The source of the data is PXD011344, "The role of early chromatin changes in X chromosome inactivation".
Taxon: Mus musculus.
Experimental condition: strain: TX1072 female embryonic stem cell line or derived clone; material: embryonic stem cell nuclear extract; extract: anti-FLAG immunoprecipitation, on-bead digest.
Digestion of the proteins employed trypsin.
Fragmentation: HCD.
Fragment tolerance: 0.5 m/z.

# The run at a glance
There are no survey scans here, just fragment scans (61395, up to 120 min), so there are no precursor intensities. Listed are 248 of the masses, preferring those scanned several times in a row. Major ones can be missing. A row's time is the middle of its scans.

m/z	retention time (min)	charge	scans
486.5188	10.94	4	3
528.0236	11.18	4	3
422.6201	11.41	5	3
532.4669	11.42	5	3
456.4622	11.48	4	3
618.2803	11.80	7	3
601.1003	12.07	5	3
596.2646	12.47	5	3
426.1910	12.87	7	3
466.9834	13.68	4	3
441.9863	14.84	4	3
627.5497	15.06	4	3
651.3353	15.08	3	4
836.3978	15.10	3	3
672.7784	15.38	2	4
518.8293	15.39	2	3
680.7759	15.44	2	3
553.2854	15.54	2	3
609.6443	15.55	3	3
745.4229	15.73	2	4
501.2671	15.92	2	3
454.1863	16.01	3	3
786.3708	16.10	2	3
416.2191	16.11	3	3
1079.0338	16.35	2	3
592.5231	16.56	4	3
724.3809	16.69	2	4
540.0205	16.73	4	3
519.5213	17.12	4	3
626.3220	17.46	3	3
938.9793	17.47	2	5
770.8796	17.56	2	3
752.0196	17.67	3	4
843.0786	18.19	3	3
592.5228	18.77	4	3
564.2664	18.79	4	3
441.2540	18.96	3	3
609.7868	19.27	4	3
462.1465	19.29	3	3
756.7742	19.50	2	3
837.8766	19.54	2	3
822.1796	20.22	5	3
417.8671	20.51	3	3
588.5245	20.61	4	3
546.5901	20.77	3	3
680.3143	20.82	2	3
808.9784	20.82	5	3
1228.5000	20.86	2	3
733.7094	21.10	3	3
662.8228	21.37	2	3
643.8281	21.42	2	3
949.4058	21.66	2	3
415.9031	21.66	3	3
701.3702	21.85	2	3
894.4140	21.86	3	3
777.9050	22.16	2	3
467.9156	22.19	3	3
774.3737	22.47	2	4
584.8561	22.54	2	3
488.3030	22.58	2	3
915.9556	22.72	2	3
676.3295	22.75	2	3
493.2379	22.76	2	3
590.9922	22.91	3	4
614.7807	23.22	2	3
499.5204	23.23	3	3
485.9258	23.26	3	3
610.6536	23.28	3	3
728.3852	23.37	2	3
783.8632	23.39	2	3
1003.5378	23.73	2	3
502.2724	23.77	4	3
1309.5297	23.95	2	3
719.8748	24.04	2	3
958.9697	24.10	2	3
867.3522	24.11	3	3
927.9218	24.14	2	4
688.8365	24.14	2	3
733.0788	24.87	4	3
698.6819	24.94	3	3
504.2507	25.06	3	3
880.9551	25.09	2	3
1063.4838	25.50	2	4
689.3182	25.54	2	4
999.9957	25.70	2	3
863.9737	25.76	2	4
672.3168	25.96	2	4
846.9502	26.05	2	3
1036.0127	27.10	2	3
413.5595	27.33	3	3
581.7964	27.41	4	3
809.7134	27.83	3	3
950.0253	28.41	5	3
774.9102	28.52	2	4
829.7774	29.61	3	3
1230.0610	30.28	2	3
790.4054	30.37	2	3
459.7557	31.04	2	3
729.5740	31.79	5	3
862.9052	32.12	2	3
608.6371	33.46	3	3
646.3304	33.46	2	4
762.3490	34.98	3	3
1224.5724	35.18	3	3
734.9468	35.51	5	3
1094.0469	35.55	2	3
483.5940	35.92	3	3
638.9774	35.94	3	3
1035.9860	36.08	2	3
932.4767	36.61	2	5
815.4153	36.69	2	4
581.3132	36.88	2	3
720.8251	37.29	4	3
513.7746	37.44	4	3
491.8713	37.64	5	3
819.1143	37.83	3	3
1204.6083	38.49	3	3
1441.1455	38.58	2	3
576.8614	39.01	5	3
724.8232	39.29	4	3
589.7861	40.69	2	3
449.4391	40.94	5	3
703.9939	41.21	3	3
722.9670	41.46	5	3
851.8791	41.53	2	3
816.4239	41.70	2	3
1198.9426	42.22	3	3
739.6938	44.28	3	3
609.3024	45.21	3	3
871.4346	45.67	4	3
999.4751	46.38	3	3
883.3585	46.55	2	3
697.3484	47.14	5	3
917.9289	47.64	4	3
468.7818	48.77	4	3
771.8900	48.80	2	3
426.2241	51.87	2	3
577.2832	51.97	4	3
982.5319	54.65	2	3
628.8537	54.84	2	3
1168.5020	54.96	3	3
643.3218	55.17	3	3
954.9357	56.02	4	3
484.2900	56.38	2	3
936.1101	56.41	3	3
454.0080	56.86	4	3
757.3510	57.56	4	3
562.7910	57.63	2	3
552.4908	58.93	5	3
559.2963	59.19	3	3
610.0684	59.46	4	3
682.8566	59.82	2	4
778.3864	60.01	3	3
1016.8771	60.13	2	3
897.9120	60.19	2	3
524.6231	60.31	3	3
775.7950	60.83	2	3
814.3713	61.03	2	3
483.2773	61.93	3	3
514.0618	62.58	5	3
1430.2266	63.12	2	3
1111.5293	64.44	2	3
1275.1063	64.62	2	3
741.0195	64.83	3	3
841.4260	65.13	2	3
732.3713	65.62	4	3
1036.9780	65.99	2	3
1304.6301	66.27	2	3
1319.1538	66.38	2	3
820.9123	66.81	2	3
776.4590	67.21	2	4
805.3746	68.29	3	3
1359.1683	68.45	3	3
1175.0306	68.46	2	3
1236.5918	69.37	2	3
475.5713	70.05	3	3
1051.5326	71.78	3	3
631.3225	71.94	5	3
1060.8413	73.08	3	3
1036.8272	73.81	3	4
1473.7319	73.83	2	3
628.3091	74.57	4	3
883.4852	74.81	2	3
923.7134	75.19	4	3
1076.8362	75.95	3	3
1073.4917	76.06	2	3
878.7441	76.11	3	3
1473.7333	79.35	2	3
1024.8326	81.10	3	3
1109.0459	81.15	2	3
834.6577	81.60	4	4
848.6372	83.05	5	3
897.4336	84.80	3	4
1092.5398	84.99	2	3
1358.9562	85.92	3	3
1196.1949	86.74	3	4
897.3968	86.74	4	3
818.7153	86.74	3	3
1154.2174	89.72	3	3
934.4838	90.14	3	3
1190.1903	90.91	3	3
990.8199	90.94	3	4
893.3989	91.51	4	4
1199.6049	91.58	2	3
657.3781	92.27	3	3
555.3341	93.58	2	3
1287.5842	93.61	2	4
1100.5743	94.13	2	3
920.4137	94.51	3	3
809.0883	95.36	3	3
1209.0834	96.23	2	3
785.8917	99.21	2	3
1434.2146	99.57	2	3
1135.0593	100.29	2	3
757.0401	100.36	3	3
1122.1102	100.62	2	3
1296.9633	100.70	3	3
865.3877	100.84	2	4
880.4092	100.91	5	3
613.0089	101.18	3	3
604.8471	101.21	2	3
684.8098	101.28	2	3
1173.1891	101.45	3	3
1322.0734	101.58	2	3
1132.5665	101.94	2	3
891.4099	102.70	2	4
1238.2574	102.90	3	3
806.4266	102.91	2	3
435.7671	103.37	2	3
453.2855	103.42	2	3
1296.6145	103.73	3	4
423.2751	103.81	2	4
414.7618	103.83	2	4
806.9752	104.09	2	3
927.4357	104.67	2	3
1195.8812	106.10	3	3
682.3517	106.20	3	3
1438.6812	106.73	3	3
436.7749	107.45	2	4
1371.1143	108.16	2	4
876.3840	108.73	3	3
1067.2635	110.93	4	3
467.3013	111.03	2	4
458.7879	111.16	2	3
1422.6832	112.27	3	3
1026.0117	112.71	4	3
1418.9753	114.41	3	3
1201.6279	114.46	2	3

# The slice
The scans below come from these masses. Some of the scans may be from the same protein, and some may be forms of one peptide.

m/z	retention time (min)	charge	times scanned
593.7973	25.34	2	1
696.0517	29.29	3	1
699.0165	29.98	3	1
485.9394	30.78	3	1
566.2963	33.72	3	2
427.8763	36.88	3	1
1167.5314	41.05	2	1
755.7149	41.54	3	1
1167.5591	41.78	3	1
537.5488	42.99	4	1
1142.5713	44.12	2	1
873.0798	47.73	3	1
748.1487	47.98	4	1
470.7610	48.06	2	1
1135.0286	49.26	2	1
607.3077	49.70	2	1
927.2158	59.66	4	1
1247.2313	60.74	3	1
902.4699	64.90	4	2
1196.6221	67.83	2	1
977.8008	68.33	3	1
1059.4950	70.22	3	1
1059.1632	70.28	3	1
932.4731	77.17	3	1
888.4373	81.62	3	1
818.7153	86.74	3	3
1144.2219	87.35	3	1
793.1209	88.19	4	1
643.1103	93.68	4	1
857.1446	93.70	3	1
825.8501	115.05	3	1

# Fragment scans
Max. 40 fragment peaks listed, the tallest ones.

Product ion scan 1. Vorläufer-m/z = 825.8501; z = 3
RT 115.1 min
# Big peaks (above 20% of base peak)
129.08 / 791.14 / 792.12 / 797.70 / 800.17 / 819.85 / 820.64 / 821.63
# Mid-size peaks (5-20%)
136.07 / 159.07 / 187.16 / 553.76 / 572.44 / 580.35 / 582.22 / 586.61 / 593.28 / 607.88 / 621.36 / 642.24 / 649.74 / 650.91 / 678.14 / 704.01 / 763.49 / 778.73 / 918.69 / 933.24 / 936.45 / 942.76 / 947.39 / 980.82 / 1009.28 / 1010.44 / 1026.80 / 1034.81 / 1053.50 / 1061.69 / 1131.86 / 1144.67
What it could be: none found

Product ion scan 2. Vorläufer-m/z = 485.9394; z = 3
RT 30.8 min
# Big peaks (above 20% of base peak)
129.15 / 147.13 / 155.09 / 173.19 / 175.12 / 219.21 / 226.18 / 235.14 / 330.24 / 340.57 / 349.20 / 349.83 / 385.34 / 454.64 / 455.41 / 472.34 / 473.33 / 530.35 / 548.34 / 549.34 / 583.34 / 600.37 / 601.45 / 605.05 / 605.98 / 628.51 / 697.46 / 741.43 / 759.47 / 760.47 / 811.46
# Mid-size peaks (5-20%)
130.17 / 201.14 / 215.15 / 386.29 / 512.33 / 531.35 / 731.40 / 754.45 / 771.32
What it could be:
1. HPLLSPGGPQSPLR 99%
Annotated peaks: y1 (175.12); y3 (385.34); y4 (472.34); y5 (600.37); y6 (697.46); y6++ (349.20); y7 (754.45); y8 (811.46); y9++ (454.64); b2 (235.14); b5 (548.34); b8 (759.47); y5-NH3 (583.34); b3-H2O (330.24); b5-H2O (530.35); b8-H2O (741.43); y3 13C (386.29); y4 13C (473.33); b5-H2O 13C (531.35); y5 13C (601.45); b8 13C (760.47)

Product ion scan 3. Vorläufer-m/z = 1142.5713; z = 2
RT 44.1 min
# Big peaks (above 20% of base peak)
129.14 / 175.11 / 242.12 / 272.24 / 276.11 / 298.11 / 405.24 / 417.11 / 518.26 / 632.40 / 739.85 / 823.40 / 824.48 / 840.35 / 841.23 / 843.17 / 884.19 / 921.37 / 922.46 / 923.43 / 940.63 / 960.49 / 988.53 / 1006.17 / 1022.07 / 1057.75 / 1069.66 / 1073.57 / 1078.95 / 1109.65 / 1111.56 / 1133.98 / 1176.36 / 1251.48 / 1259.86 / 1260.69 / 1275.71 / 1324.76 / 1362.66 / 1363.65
What it could be:
1. GIAYIEFKSEADAEKNLEEK 99%
Annotated peaks: y2 (276.11); y5 (632.40); y8 (960.49); y11 (1275.71); y12 (1362.66); y17++ (1022.07); y18++ (1057.75); b3 (242.12); b12 (1324.76); b19++ (1069.66); y1-H2O (129.14); y3 or b4 (405.24); y4 or b5 (518.26); y15++ or b16++ (884.19); y16++ or b17++ (940.63); prec-H2O++ (1133.98); y12 13C (1363.65)

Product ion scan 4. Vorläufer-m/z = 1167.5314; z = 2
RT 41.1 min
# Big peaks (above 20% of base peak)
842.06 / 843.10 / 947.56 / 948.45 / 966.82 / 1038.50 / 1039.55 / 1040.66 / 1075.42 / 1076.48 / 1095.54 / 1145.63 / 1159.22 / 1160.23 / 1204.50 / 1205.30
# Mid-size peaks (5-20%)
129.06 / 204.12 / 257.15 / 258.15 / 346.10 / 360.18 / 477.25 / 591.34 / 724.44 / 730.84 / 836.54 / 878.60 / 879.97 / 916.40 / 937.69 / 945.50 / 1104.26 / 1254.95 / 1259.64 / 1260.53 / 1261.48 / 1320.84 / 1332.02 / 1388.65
What it could be:
1. SGLGFFYKDEDKPEDEMAQK 90%
Annotated peaks: y3 (346.10); y4 (477.25); y8 (947.56); y9 (1075.42); y18++ (1095.54); b3 (258.15); b11 (1259.64); y2-H2O (257.15); b6-H2O (591.34); b11 13C (1260.53)

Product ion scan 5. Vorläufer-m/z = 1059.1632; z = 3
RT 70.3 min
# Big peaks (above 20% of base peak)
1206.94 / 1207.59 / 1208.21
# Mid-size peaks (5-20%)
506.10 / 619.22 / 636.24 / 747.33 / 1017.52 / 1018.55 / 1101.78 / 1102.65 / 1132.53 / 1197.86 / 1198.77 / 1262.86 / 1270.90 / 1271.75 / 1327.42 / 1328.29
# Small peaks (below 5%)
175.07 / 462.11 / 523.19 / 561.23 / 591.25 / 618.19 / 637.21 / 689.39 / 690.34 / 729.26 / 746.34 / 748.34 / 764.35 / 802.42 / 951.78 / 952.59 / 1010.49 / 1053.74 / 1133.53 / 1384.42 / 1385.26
What it could be:
1. SSMCNLQPLGQDRNSLADLDSQLQEQER 90%
Annotated peaks: y4 (561.23); y5 (689.39); y6 (802.42); y8 (1017.52); y9 (1132.53); y19++ (1101.78); y21++ (1206.94); y22++ (1270.90); y23++ (1327.42); y24++ (1384.42); b5 (523.19); b6 (636.24); b7 (764.35); y21-H2O++ (1197.86); b5-NH3 (506.10); b6-H2O (618.19); b6-NH3 (619.22); b7-H2O (746.34); b7-NH3 (747.33); b6 13C (637.21); b7-NH3 13C (748.34); y8 13C (1018.55); y9 13C (1133.53)

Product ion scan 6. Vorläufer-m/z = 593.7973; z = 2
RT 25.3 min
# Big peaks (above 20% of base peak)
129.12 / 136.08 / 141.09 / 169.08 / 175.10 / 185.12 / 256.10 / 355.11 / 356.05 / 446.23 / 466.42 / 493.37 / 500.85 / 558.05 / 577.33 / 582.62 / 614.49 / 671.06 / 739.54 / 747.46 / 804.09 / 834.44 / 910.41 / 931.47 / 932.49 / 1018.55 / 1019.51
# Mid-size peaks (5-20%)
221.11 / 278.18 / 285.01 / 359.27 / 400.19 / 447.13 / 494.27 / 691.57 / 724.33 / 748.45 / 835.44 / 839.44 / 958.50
What it could be:
1. APSPSGLMSPSR 99%
Annotated peaks: y1 (175.10); y3 (359.27); y4 (446.23); y5 (577.33); y7 (747.46); y8 (834.44); y9 (931.47); y9++ (466.42); y10 (1018.55); b2 (169.08); b3 (256.10); a2 (141.09); y7 13C (748.45); y8 13C (835.44); y9 13C (932.49); y10 13C (1019.51)

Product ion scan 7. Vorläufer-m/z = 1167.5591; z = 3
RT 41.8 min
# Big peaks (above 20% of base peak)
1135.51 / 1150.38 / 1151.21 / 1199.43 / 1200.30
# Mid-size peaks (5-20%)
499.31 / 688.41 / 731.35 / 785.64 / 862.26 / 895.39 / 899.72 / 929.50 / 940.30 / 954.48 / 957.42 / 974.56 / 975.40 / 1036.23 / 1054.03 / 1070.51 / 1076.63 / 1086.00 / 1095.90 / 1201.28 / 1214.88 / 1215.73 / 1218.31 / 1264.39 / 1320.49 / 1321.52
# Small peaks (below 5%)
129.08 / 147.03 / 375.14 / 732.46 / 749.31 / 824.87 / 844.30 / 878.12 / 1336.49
What it could be:
1. SSPCSTGEILKPPPPSEGSPKAVASS[Phospho]PAANNSEVK 55%
2. SSPCSTGEILKPPPPSEGSPKAVAS[Phospho]SPAANNSEVK 15%
3. SSPCSTGEILKPPPPSEGSPKAVASSPAANNS[Phospho]EVK 10%
4. SSPCSTGEILKPPPPSEGS[Phospho]PKAVASSPAANNSEVK 10%
5. something else 10%
The fragments leave the site open.
Annotated peaks (best match): y9 (929.50); y21++ (1054.03); y23++ (1151.21); y24++ (1199.43); y26++ (1320.49); b8 (749.31); b9 (862.26); b10 (975.40); b33+++ (1086.00); y1-H2O (129.08); y13-NH3 (1336.49); y25-H3PO4++ (1214.88); b8-H2O (731.35); b9-H2O (844.30); b10-H2O (957.42); b28-H3PO4++ (1321.52)

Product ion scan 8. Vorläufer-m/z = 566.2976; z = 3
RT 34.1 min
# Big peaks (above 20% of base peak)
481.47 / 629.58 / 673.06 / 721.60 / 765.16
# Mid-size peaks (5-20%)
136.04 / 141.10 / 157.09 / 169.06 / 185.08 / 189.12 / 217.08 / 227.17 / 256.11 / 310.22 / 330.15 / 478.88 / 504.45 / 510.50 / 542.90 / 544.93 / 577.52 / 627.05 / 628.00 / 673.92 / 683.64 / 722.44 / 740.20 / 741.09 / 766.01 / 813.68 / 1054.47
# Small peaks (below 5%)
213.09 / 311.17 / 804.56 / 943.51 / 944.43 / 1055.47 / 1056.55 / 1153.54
Against scan 6, this peptide measures about 510.29 Da heavier. Shared peaks include scan 6's b2 and b3. Shifted by that mass, divided by the ion's charge: scan 6's y9++ to 721.60 (y14++ here).
What it could be:
1. APSPSGLMSPSRLPGSR 90%
Annotated peaks: y9++ (478.88); y12++ (629.58); y13++ (673.06); y14++ (721.60); y14+++ (481.47); y15++ (765.16); y15+++ (510.50); y16++ (813.68); y16+++ (542.90); b2 (169.06); b3 (256.11); y1-H2O (157.09); y16-H2O++ (804.56); a2 (141.10)

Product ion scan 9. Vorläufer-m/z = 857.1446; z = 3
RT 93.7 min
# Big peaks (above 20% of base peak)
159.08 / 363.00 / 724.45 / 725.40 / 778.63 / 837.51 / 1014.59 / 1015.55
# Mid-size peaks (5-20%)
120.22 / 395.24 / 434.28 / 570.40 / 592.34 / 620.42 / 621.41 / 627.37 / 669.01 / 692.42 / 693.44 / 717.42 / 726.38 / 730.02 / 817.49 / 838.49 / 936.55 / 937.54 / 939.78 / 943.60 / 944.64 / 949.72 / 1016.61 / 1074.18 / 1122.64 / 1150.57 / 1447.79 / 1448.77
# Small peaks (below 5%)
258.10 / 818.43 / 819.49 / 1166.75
What it could be:
1. LLAPPEAPGPAPPPAAWVIPGPATGPK 90%
Annotated peaks: y6 (570.40); y7 (627.37); y8 (724.45); y8++ (363.00); y9 (837.51); y10 (936.55); y11 (1122.64); y15++ (730.02); y16++ (778.63); y20++ (939.78); b4 (395.24); b6 (621.41); b7 (692.42); b10 (943.60); b11 (1014.59); b16 (1447.79); b17++ (817.49); y9-H2O (819.49); imm. W (159.08); b7 13C (693.44); y8 13C (725.40); y9 13C (838.49); y10 13C (937.54); b11 13C (1015.55); b16 13C (1448.77)

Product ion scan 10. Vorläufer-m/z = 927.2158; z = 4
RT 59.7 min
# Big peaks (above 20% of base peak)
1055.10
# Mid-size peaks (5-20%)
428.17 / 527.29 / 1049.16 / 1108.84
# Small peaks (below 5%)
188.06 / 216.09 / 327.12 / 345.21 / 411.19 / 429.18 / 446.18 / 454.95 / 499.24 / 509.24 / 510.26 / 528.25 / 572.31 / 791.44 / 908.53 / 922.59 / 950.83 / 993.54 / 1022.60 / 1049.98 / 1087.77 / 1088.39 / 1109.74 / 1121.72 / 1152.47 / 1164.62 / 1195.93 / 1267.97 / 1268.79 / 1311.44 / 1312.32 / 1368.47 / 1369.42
What it could be:
1. NTETVPSQNNSGSSSPVFNFRHPLLSPGGPQSPLR 90%
Annotated peaks: y9 (908.53); y22++ (1195.93); y24++ (1267.97); y31+++ (1087.77); y33+++ (1164.62); b2 (216.09); b4 (446.18); y30-NH3+++ (1049.16); b4-H2O (428.17); b5-H2O (527.29); b5-H2O 13C (528.25)

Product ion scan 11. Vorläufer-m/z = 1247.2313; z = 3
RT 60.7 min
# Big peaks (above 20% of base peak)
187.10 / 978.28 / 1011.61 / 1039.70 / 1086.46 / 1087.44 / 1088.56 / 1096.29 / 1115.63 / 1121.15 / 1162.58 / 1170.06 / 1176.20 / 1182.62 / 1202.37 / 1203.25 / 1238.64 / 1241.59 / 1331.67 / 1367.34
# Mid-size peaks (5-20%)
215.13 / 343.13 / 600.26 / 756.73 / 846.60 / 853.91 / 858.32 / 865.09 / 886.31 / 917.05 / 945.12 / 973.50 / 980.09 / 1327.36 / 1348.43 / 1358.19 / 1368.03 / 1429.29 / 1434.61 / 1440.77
What it could be:
1. TIQGSMELFAEEYYPSSDRNLQASHGSSEQYSK 90%
Annotated peaks: y15++ (846.60); y19++ (1039.70); y20++ (1121.15); y21++ (1202.37); y23++ (1331.67); y24++ (1367.34); y25++ (1440.77); y31+++ (1176.20); b2 (215.13); b3 (343.13); y24-H2O++ (1358.19); b6-H2O (600.26); a2 (187.10); prec-H2O+++ (1241.59)

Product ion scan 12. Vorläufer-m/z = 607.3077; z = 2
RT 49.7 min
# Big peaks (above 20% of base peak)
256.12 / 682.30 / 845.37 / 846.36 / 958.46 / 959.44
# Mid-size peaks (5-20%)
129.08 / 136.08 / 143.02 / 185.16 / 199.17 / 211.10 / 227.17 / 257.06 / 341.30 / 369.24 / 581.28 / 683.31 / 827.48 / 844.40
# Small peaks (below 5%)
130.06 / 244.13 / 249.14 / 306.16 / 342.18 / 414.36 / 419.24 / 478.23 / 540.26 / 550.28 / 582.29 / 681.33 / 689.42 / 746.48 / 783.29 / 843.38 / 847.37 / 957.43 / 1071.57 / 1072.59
What it could be:
1. AALIYTCTVCR 99%
Annotated peaks: y4 (478.23); y5 (581.28); y6 (682.30); y7 (845.37); y8 (958.46); y9 (1071.57); b2 (143.02); b3 (256.12); b4 (369.24); y7-H2O (827.48); a4 (341.30); imm. Y (136.08); y5 13C (582.29); y6 13C (683.31); y7 13C (846.36); y8 13C (959.44)

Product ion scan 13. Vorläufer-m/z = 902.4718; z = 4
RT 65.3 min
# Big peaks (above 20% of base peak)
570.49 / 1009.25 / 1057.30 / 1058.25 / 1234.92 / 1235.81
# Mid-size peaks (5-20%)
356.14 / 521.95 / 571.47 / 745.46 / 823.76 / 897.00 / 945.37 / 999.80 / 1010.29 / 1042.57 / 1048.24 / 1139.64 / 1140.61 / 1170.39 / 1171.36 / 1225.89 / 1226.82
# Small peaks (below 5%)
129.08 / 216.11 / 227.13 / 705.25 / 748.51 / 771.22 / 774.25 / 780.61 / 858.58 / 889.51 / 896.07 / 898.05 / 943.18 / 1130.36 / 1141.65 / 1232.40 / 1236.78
What it could be:
1. ELSKPEKVSIPERYVELDPEEPPSLEELQAR 90%
Annotated peaks: y6 (745.46); y7 (858.58); y8 (945.37); y9 (1042.57); y9++ (521.95); y10 (1139.64); y10++ (570.49); b16++ (943.18); b17++ (999.80); b18++ (1057.30); b18+++ (705.25); b20++ (1170.39); b20+++ (780.61); b21++ (1234.92); y3-H2O (356.14); b18-H2O++ (1048.24); b21-H2O++ (1225.89); y10 13C (1140.61)

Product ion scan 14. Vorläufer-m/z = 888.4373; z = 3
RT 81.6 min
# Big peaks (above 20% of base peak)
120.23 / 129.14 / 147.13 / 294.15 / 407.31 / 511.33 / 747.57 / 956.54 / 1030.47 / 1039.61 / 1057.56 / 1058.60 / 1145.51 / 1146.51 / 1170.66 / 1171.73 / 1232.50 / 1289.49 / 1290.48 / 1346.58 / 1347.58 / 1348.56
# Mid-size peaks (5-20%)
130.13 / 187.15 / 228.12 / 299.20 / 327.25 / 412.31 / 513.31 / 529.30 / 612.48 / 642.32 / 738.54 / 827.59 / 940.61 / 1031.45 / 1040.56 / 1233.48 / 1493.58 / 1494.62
What it could be:
1. M[Oxidation]EPSYGGGLFDM[Oxidation]VKGGAGRLFSNLK 55%
2. something else 45%
Annotated peaks: y1 (147.13); y13 (1346.58); y14 (1493.58); y14++ (747.57); b11 (1170.66); y1-H2O (129.14); b22++ or y22++ (1145.51); imm. F (120.23); b11 13C (1171.73); y13 13C (1347.58); y14 13C (1494.62)

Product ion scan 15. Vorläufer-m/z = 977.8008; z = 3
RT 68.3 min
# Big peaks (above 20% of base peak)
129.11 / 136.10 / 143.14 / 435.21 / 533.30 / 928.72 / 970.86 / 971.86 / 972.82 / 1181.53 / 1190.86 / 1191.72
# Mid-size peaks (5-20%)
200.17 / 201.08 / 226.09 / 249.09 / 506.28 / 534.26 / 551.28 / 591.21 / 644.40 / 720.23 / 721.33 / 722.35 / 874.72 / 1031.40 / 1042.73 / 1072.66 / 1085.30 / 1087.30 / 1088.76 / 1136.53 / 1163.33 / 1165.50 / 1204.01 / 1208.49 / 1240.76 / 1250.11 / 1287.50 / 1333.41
What it could be:
1. QHSVVPSQIFELEDGTSSYKDFAMSK at M+1 60%
2. something else 40%
Annotated peaks: y10 (1163.33); y21++ (1190.86); y24++ (1333.41); b5 (551.28); y1-H2O (129.11); y21-H2O++ (1181.53); b2-NH3 (249.09); b4-NH3 (435.21); b5-H2O (533.30); b21-H2O++ (1165.50); imm. Y (136.10)

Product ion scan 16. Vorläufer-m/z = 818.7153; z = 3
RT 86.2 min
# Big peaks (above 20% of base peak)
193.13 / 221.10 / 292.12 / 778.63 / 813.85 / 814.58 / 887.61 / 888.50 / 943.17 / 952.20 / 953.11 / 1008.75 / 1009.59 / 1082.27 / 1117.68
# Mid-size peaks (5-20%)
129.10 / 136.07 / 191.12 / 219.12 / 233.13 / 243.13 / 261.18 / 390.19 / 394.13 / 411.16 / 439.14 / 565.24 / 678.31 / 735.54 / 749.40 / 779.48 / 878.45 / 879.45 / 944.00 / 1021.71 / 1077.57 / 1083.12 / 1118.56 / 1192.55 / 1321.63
What it could be:
1. GYAFIEFASFEDAKEALNSCNK 99%
Annotated peaks: y2 (261.18); y5 (565.24); y6 (678.31); y7 (749.40); y8 (878.45); y10 (1077.57); y11 (1192.55); y12 (1321.63); y14++ (778.63); y15++ (813.85); y16++ (887.61); y17++ (952.20); y18++ (1008.75); y19++ (1082.27); y20++ (1117.68); b2 (221.10); b3 (292.12); b4 (439.14); y1-H2O (129.10); y2-H2O (243.13); y17-H2O++ (943.17); a2 (193.13); a4 (411.16); imm. Y (136.07); y8 13C (879.45)

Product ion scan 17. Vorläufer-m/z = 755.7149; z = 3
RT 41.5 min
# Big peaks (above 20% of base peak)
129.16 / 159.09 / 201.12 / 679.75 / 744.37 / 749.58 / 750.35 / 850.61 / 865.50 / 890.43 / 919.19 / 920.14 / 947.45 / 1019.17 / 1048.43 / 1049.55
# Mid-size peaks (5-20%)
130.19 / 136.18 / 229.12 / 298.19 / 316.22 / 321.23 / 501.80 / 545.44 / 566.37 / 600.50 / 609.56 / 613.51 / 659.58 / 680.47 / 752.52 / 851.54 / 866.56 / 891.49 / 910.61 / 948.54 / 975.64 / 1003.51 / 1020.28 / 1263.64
What it could be:
1. DISLHSVLHSQTGPVNQMSSK 99%
Annotated peaks: y3 (321.23); y8 (890.43); y9 (947.45); y10 (1048.43); y12 (1263.64); y16++ (850.61); y17++ (919.19); y18++ (975.64); y19++ (1019.17); b2 (229.12); b3 (316.22); b5 (566.37); b7 (752.52); b8 (865.50); b9++ (501.80); b10++ (545.44); b11++ (609.56); y1-H2O (129.16); b3-H2O (298.19); b11-H2O++ (600.50); a2 (201.12); prec-H2O+++ (749.58); b8 13C (866.56); y9 13C (948.54); y10 13C (1049.55)

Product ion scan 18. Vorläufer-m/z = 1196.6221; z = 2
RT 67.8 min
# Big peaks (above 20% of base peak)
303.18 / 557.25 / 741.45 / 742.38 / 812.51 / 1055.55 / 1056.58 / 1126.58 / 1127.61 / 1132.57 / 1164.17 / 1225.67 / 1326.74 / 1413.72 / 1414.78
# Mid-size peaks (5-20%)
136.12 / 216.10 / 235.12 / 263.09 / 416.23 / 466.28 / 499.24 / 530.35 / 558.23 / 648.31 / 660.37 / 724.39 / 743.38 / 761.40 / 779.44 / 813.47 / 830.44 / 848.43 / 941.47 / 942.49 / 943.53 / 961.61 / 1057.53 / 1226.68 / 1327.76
What it could be:
1. VYSQSTLSLSTVANEAPNNLGVK 99%
Annotated peaks: y3 (303.18); y4 (416.23); y5 (530.35); y7 (741.45); y8 (812.51); y9 (941.47); y10 (1055.55); y11 (1126.58); y12 (1225.67); y13 (1326.74); y14 (1413.72); b2 (263.09); b7 (779.44); y7-NH3 (724.39); b6-H2O (648.31); b7-H2O (761.40); b8-H2O (848.43); b9-H2O (961.61); a2 (235.12); imm. Y (136.12); y7 13C (742.38); y8 13C (813.47); y9 13C (942.49); y10 13C (1056.58); y11 13C (1127.61); y12 13C (1226.68); y13 13C (1327.76); y14 13C (1414.78)

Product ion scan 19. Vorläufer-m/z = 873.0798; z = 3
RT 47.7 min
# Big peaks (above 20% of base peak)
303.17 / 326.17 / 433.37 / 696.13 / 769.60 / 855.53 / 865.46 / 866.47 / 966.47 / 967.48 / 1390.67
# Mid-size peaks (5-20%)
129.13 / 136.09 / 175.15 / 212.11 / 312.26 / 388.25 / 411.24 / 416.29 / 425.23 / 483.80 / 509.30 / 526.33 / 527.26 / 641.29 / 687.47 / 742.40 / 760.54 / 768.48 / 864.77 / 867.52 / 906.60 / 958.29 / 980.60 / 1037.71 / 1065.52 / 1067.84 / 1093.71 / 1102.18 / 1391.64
What it could be:
1. TSNLQNMQYFPNNVTPNQDVHR 99%
Annotated peaks: y1 (175.15); y2 (312.26); y3 (411.24); y4 (526.33); y6 (768.48); y7 (865.46); y7++ (433.37); y8 (966.47); y8++ (483.80); y9 (1065.52); y12 (1390.67); y12++ (696.13); y13++ (769.60); y16++ (980.60); b3 (303.17); b4 (416.29); y4-NH3 (509.30); y13-H2O++ (760.54); b6-NH3 (641.29); a4 (388.25); y17++ or b18-H2O++ (1037.71); imm. Y (136.09); y7 13C (866.47); y8 13C (967.48); y12 13C (1391.64)

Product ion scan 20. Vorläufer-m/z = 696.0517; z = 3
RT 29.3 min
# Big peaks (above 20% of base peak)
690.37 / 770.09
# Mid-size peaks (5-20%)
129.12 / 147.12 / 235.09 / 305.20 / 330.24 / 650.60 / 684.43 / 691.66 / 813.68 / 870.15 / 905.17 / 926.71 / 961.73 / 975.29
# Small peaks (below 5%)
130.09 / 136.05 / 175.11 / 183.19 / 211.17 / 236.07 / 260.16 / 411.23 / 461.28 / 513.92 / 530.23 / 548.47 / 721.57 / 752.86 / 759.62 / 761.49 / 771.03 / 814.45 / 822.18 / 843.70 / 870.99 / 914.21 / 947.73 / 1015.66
Against scan 2, the neutral mass is about 630.34 Da heavier. Recurring here: scan 2's b2. Shifted by that mass, divided by the ion's charge: scan 2's y3 to 1015.66 (y10 here), y9++ to 770.09 (y16++ here).
What it could be:
1. HPLLSPGGPQSPLRGSTGSLK 99%
Annotated peaks: y1 (147.12); y2 (260.16); y10 (1015.66); y16++ (770.09); y17++ (813.68); y18++ (870.15); y19++ (926.71); y20++ (975.29); y20+++ (650.60); b2 (235.09); b4 (461.28); b19++ (914.21); y1-H2O (129.12); prec-H2O+++ (690.37)

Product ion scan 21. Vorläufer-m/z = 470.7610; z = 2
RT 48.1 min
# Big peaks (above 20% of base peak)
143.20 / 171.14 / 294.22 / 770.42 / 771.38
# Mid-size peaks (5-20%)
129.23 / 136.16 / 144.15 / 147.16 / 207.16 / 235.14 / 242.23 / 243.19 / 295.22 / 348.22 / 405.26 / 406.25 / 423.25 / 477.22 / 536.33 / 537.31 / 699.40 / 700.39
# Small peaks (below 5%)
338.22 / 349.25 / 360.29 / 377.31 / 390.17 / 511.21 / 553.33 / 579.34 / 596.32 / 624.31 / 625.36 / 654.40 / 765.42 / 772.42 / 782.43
What it could be:
1. GIAYIEFK 99%
Annotated peaks: y1 (147.16); y2 (294.22); y3 (423.25); y4 (536.33); y5 (699.40); y6 (770.42); b2 (171.14); b3 (242.23); b4 (405.26); y1-H2O (129.23); a2 (143.20); imm. Y (136.16); y4 13C (537.31); y6 13C (771.38)

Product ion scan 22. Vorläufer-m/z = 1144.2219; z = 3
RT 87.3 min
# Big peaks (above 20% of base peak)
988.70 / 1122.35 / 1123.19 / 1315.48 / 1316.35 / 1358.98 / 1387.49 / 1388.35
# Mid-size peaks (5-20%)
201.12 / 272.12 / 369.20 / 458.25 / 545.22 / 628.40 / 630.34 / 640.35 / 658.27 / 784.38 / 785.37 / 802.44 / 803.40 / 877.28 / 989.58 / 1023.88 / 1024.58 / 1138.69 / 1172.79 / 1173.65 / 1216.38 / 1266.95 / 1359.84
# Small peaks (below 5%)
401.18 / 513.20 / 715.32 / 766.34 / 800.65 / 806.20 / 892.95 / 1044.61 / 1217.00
What it could be:
1. AEAESGLGSPTSTPVAPEALSSEMSELGARLEEK 90%
Annotated peaks: y7 (802.44); y8++ (458.25); y9 (1044.61); y18++ (988.70); y19++ (1023.88); y21++ (1122.35); y22++ (1172.79); y23++ (1216.38); y24++ (1266.95); y26++ (1358.98); y27++ (1387.49); b2 (201.12); b3 (272.12); b4 (401.18); b6 (545.22); b7 (658.27); b8 (715.32); b7-H2O (640.35); b9-H2O (784.38); a7 (630.34); y25++ or b27++ (1315.48); y7 13C (803.40)

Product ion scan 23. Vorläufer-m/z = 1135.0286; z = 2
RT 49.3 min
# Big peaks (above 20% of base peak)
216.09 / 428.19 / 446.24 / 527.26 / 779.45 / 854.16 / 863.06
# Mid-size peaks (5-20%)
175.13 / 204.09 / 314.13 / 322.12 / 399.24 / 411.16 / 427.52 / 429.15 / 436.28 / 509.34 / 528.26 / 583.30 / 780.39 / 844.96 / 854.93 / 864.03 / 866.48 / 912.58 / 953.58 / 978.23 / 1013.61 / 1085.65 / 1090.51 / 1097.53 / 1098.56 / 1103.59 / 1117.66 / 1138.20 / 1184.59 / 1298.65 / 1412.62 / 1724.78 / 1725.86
What it could be:
1. NTETVPSQNNSGSSSPVFNFR 99%
Annotated peaks: y1 (175.13); y2 (322.12); y3 (436.28); y4 (583.30); y6 (779.45); y7 (866.48); y8 (953.58); y10 (1097.53); y11 (1184.59); y12 (1298.65); y13 (1412.62); y16 (1724.78); y16++ (863.06); y17++ (912.58); b2 (216.09); b4 (446.24); b10 (1085.65); y16-H2O++ (854.16); b4-H2O (428.19); b5-H2O (527.26); y6 13C (780.39); y10 13C (1098.56); y16 13C (1725.86)

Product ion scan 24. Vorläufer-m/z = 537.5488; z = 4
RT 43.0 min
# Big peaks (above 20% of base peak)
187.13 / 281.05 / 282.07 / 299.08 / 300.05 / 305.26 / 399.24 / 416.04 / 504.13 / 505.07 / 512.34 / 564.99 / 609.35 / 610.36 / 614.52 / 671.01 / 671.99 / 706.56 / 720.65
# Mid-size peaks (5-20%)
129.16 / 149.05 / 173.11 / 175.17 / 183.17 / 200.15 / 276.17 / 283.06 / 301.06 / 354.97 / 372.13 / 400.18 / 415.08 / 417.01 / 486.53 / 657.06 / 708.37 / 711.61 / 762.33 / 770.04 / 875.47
What it could be:
1. [Gln->pyro-Glu]-QLGSKDGPPHQVLVVPLHSR 90%
Annotated peaks: y1 (175.17); y3 (399.24); y3++ (200.15); y4 (512.34); y5 (609.35); y5++ (305.26); y6 (708.37); y6++ (354.97); b11++ (564.99); b12++ (614.52); b13++ (671.01); b14++ (720.65); b15++ (770.04); b17++ (875.47); b14-H2O++ (711.61); y3 13C (400.18); y5 13C (610.36)

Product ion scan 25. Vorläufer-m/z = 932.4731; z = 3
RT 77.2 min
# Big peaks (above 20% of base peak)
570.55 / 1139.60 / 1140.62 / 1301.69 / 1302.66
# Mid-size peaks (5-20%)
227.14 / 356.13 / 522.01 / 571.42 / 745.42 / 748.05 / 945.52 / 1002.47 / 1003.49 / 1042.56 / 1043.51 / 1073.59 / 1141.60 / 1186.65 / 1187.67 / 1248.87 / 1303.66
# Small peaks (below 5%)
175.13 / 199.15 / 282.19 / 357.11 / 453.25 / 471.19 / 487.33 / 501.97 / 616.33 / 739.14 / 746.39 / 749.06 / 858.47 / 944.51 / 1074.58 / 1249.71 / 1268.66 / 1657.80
Against scan 13, this peptide measures about 811.46 Da lighter. Recurring here: that scan's y6, y7, y8, y9, y9++, y10 and y10++.
What it could be:
1. VSIPERYVELDPEEPPSLEELQAR 99%
Annotated peaks: y1 (175.13); y4 (487.33); y5 (616.33); y6 (745.42); y7 (858.47); y8 (945.52); y9 (1042.56); y9++ (522.01); y10 (1139.60); y10++ (570.55); y11 (1268.66); y13++ (748.05); y21++ (1248.87); b4++ (199.15); b8 (944.51); b9 (1073.59); b10 (1186.65); b11 (1301.69); y3-H2O (356.13); b3-H2O (282.19); y3-H2O 13C (357.11); y6 13C (746.39); y9 13C (1043.51); b9 13C (1074.58); y10 13C (1140.62); b10 13C (1187.67); b11 13C (1302.66)

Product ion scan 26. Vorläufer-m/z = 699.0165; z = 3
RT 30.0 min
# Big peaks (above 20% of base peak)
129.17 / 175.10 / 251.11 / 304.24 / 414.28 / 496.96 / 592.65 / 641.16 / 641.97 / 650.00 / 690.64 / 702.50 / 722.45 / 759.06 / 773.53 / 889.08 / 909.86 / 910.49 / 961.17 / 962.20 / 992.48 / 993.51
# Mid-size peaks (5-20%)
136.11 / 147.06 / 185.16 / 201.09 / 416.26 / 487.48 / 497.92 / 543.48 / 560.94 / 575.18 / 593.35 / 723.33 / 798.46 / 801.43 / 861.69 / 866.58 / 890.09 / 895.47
What it could be:
1. SSPCSTGEILKPPPPSEGSPK 90%
Annotated peaks: y8 (798.46); y9 (895.47); y10 (992.48); y10++ (496.96); y11++ (560.94); y19++ (961.17); y19+++ (641.16); b2 (175.10); y1-H2O (129.17); b11-H2O++ (543.48); y1 or a2 (147.06); y10 13C (993.51)

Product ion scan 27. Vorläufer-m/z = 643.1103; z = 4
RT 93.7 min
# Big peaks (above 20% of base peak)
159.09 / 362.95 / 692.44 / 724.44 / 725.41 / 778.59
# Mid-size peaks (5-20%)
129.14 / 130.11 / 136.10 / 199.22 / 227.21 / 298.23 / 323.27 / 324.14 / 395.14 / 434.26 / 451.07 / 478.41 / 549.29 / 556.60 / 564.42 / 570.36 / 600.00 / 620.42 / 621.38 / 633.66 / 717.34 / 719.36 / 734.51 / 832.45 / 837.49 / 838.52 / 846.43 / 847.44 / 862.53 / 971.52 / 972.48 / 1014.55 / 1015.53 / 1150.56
The same neutral mass as scan 9, at another charge and at about the same time. Shared peaks include that scan's b7, b11, y6, y8, y8++, y9 and y16++.
What it could be:
1. LLAPPEAPGPAPPPAAWVIPGPATGPK 90%
Annotated peaks: y6 (570.36); y8 (724.44); y8++ (362.95); y9 (837.49); y16++ (778.59); y18++ (862.53); b2 (227.21); b3 (298.23); b7 (692.44); b9 (846.43); b11 (1014.55); y1-H2O (129.14); a2 (199.22); b4 or b8++ (395.14); imm. W (159.09); y8 13C (725.41); b9 13C (847.44); b11 13C (1015.53)

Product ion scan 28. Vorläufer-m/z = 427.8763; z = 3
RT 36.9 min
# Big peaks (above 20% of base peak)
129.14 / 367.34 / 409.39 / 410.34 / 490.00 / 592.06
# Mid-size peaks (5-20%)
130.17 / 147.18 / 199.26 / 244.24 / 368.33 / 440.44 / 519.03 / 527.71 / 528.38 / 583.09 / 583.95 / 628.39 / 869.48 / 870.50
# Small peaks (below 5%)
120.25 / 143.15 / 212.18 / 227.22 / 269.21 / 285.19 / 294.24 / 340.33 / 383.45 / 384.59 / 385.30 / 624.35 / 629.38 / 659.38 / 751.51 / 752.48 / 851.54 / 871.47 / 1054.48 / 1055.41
What it could be: no peptide assigned

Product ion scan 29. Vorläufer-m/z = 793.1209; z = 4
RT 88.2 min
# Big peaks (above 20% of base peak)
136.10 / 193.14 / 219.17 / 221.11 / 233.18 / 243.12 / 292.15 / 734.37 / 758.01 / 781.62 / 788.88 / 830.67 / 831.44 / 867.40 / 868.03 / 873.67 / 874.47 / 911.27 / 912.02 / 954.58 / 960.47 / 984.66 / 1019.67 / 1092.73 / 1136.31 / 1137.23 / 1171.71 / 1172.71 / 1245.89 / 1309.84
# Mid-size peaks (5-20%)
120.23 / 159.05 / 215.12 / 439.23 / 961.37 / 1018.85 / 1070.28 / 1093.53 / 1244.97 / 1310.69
Compared with scan 16, the neutral mass is about 715.33 Da heavier. The peaks in common include that scan's b2, b3 and b4. Moved by the same mass, divided by the ion's charge: scan 16's y14++ to 1136.31 (y20++ here), y15++ to 1171.71 (y21++ here), y16++ to 1244.97 (y22++ here), y17++ to 1309.84 (y23++ here).
What it could be:
1. GYAFIEFASFEDAKEALNSCNKMEIEGR 90%
Annotated peaks: y6 (734.37); y17++ (954.58); y18++ (1018.85); y19++ (1092.73); y20++ (1136.31); y20+++ (758.01); y21++ (1171.71); y21+++ (781.62); y22++ (1244.97); y22+++ (830.67); y23++ (1309.84); y23+++ (873.67); y24+++ (911.27); y25+++ (960.47); b2 (221.11); b3 (292.15); b4 (439.23); y2-NH3 (215.12); a2 (193.14); imm. F (120.23); imm. Y (136.10)

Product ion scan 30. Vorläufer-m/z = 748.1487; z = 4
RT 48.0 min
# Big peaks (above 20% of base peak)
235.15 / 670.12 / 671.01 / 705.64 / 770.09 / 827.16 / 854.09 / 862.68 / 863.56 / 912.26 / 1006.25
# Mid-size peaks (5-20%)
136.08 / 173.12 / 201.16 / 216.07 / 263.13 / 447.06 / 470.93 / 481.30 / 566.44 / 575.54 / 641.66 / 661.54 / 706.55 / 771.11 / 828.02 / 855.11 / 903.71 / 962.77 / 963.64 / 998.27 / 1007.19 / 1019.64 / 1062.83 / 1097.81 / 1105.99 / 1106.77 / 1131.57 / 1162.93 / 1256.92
What it could be:
1. VYSQSTLSLSTVANEAPNNLGVKRPTSR 90%
Annotated peaks: y12++ (670.12); y13++ (705.64); y14++ (770.09); y15++ (827.16); y16++ (862.68); y16+++ (575.54); y17++ (912.26); y18++ (962.77); y19++ (1006.25); y20++ (1062.83); y21++ (1105.99); y22++ (1162.93); b2 (263.13); a2 (235.15); y24++ or b24-H2O++ (1256.92); imm. Y (136.08)

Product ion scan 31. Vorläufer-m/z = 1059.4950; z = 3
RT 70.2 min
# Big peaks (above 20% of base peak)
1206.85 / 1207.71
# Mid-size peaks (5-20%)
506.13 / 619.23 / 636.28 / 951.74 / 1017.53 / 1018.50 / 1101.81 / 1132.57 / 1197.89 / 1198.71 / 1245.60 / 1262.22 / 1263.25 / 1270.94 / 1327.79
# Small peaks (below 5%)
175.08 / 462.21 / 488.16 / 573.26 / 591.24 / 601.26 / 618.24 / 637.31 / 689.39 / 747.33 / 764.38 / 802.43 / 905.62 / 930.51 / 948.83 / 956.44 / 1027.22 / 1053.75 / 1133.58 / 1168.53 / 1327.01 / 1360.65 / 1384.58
What it could be:
1. SSMCNLQPLGQDRNSLADLDSQLQEQER at M+1 35%
2. SSMCNLQPLGQDRN[Deamidated]SLADLDSQLQEQER 30%
3. SSMCNLQPLGQ[Deamidated]DRNSLADLDSQLQEQER 20%
4. something else 15%
Annotated peaks (best match): y5 (689.39); y6 (802.43); y7 (930.51); y8 (1017.53); y9 (1132.57); y10 (1245.60); y11 (1360.65); y19++ (1101.81); y21++ (1206.85); y22++ (1270.94); b6 (636.28); b7 (764.38); y21-H2O++ (1197.89); b5-NH3 (506.13); b6-H2O (618.24); b6-NH3 (619.23); b7-NH3 (747.33); b9-H2O (956.44); b6 13C (637.31); y9 13C (1133.58)

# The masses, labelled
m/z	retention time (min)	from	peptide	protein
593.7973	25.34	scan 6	APSPSGLMSPSR	Camsap3
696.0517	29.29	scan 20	HPLLSPGGPQSPLRGSTGSLK	Camsap3
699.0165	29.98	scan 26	SSPCSTGEILKPPPPSEGSPK	Camsap3
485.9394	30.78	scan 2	HPLLSPGGPQSPLR	Camsap3
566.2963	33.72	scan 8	APSPSGLMSPSRLPGSR	Camsap3
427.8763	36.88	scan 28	unknown	-
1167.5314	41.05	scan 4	SGLGFFYKDEDKPEDEMAQK	Camsap3
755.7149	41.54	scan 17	DISLHSVLHSQTGPVNQMSSK	Tet2
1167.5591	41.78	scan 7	SSPCSTGEILKPPPPSEGSPKAVASS[Phospho]PAANNSEVK (site uncertain)	Camsap3
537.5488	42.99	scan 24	[Gln->pyro-Glu]-QLGSKDGPPHQVLVVPLHSR	Tsr1
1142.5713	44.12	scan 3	GIAYIEFKSEADAEKNLEEK	Ncl
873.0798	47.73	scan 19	TSNLQNMQYFPNNVTPNQDVHR	Tet2
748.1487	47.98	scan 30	VYSQSTLSLSTVANEAPNNLGVKRPTSR	Camsap3
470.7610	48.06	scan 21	GIAYIEFK	Ncl
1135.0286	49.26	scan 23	NTETVPSQNNSGSSSPVFNFR	Camsap3
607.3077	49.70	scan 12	AALIYTCTVCR	Znf706
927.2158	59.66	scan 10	NTETVPSQNNSGSSSPVFNFRHPLLSPGGPQSPLR	Camsap3
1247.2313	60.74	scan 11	TIQGSMELFAEEYYPSSDRNLQASHGSSEQYSK	Tet2
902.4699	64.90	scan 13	ELSKPEKVSIPERYVELDPEEPPSLEELQAR	Plekha7 (or a close relative)
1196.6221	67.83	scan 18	VYSQSTLSLSTVANEAPNNLGVK	Camsap3
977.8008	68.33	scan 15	QHSVVPSQIFELEDGTSSYKDFAMSK at M+1 (uncertain)	Hnrnpll, if the peptide is right
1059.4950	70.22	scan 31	SSMCNLQPLGQDRNSLADLDSQLQEQER at M+1 (modification uncertain)	Plekha7 (or a close relative)
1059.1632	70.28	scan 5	SSMCNLQPLGQDRNSLADLDSQLQEQER	Plekha7 (or a close relative)
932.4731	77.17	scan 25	VSIPERYVELDPEEPPSLEELQAR	Plekha7 (or a close relative)
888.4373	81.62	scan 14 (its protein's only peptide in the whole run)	M[Oxidation]EPSYGGGLFDM[Oxidation]VKGGAGRLFSNLK (uncertain)	Dnajc6, if the peptide is right (rests on one peptide)
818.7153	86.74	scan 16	GYAFIEFASFEDAKEALNSCNK	Ncl
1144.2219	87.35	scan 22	AEAESGLGSPTSTPVAPEALSSEMSELGARLEEK	Camsap3
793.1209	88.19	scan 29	GYAFIEFASFEDAKEALNSCNKMEIEGR	Ncl
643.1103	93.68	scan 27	LLAPPEAPGPAPPPAAWVIPGPATGPK	Camsap3
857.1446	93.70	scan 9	LLAPPEAPGPAPPPAAWVIPGPATGPK	Camsap3
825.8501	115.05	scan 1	unknown	-

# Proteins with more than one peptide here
- Scans 2, 4, 6, 7, 8, 9, 10, 18, 20, 22, 23, 26, 27 and 30: 13 peptides of Calmodulin-regulated spectrin-associated protein 3 (Camsap3, Q80VC9). These scans cover residues 337-378, 530-564, 578-611, 725-751, 881-900 and 1047-1091 of its 1252 residues.
- Scans 3, 16, 21 and 29: 4 peptides of Nucleolin (Ncl, P09405). These scans cover residues 432-451 and 525-552 of its 707 residues.
- Scans 5, 13, 25 and 31: 3 peptides of Isoform 2 of Pleckstrin homology domain-containing family A member 7 (Plekha7, Q3UIL6-2). These scans cover residues 1168-1198 and 1212-1239 of its 1266 residues. Each could also come from a close relative.
- Scans 11, 17 and 19: 3 peptides of Methylcytosine dioxygenase TET2 (Tet2, Q4JK59). These scans cover residues 323-355, 543-563 and 807-828 of its 1912 residues.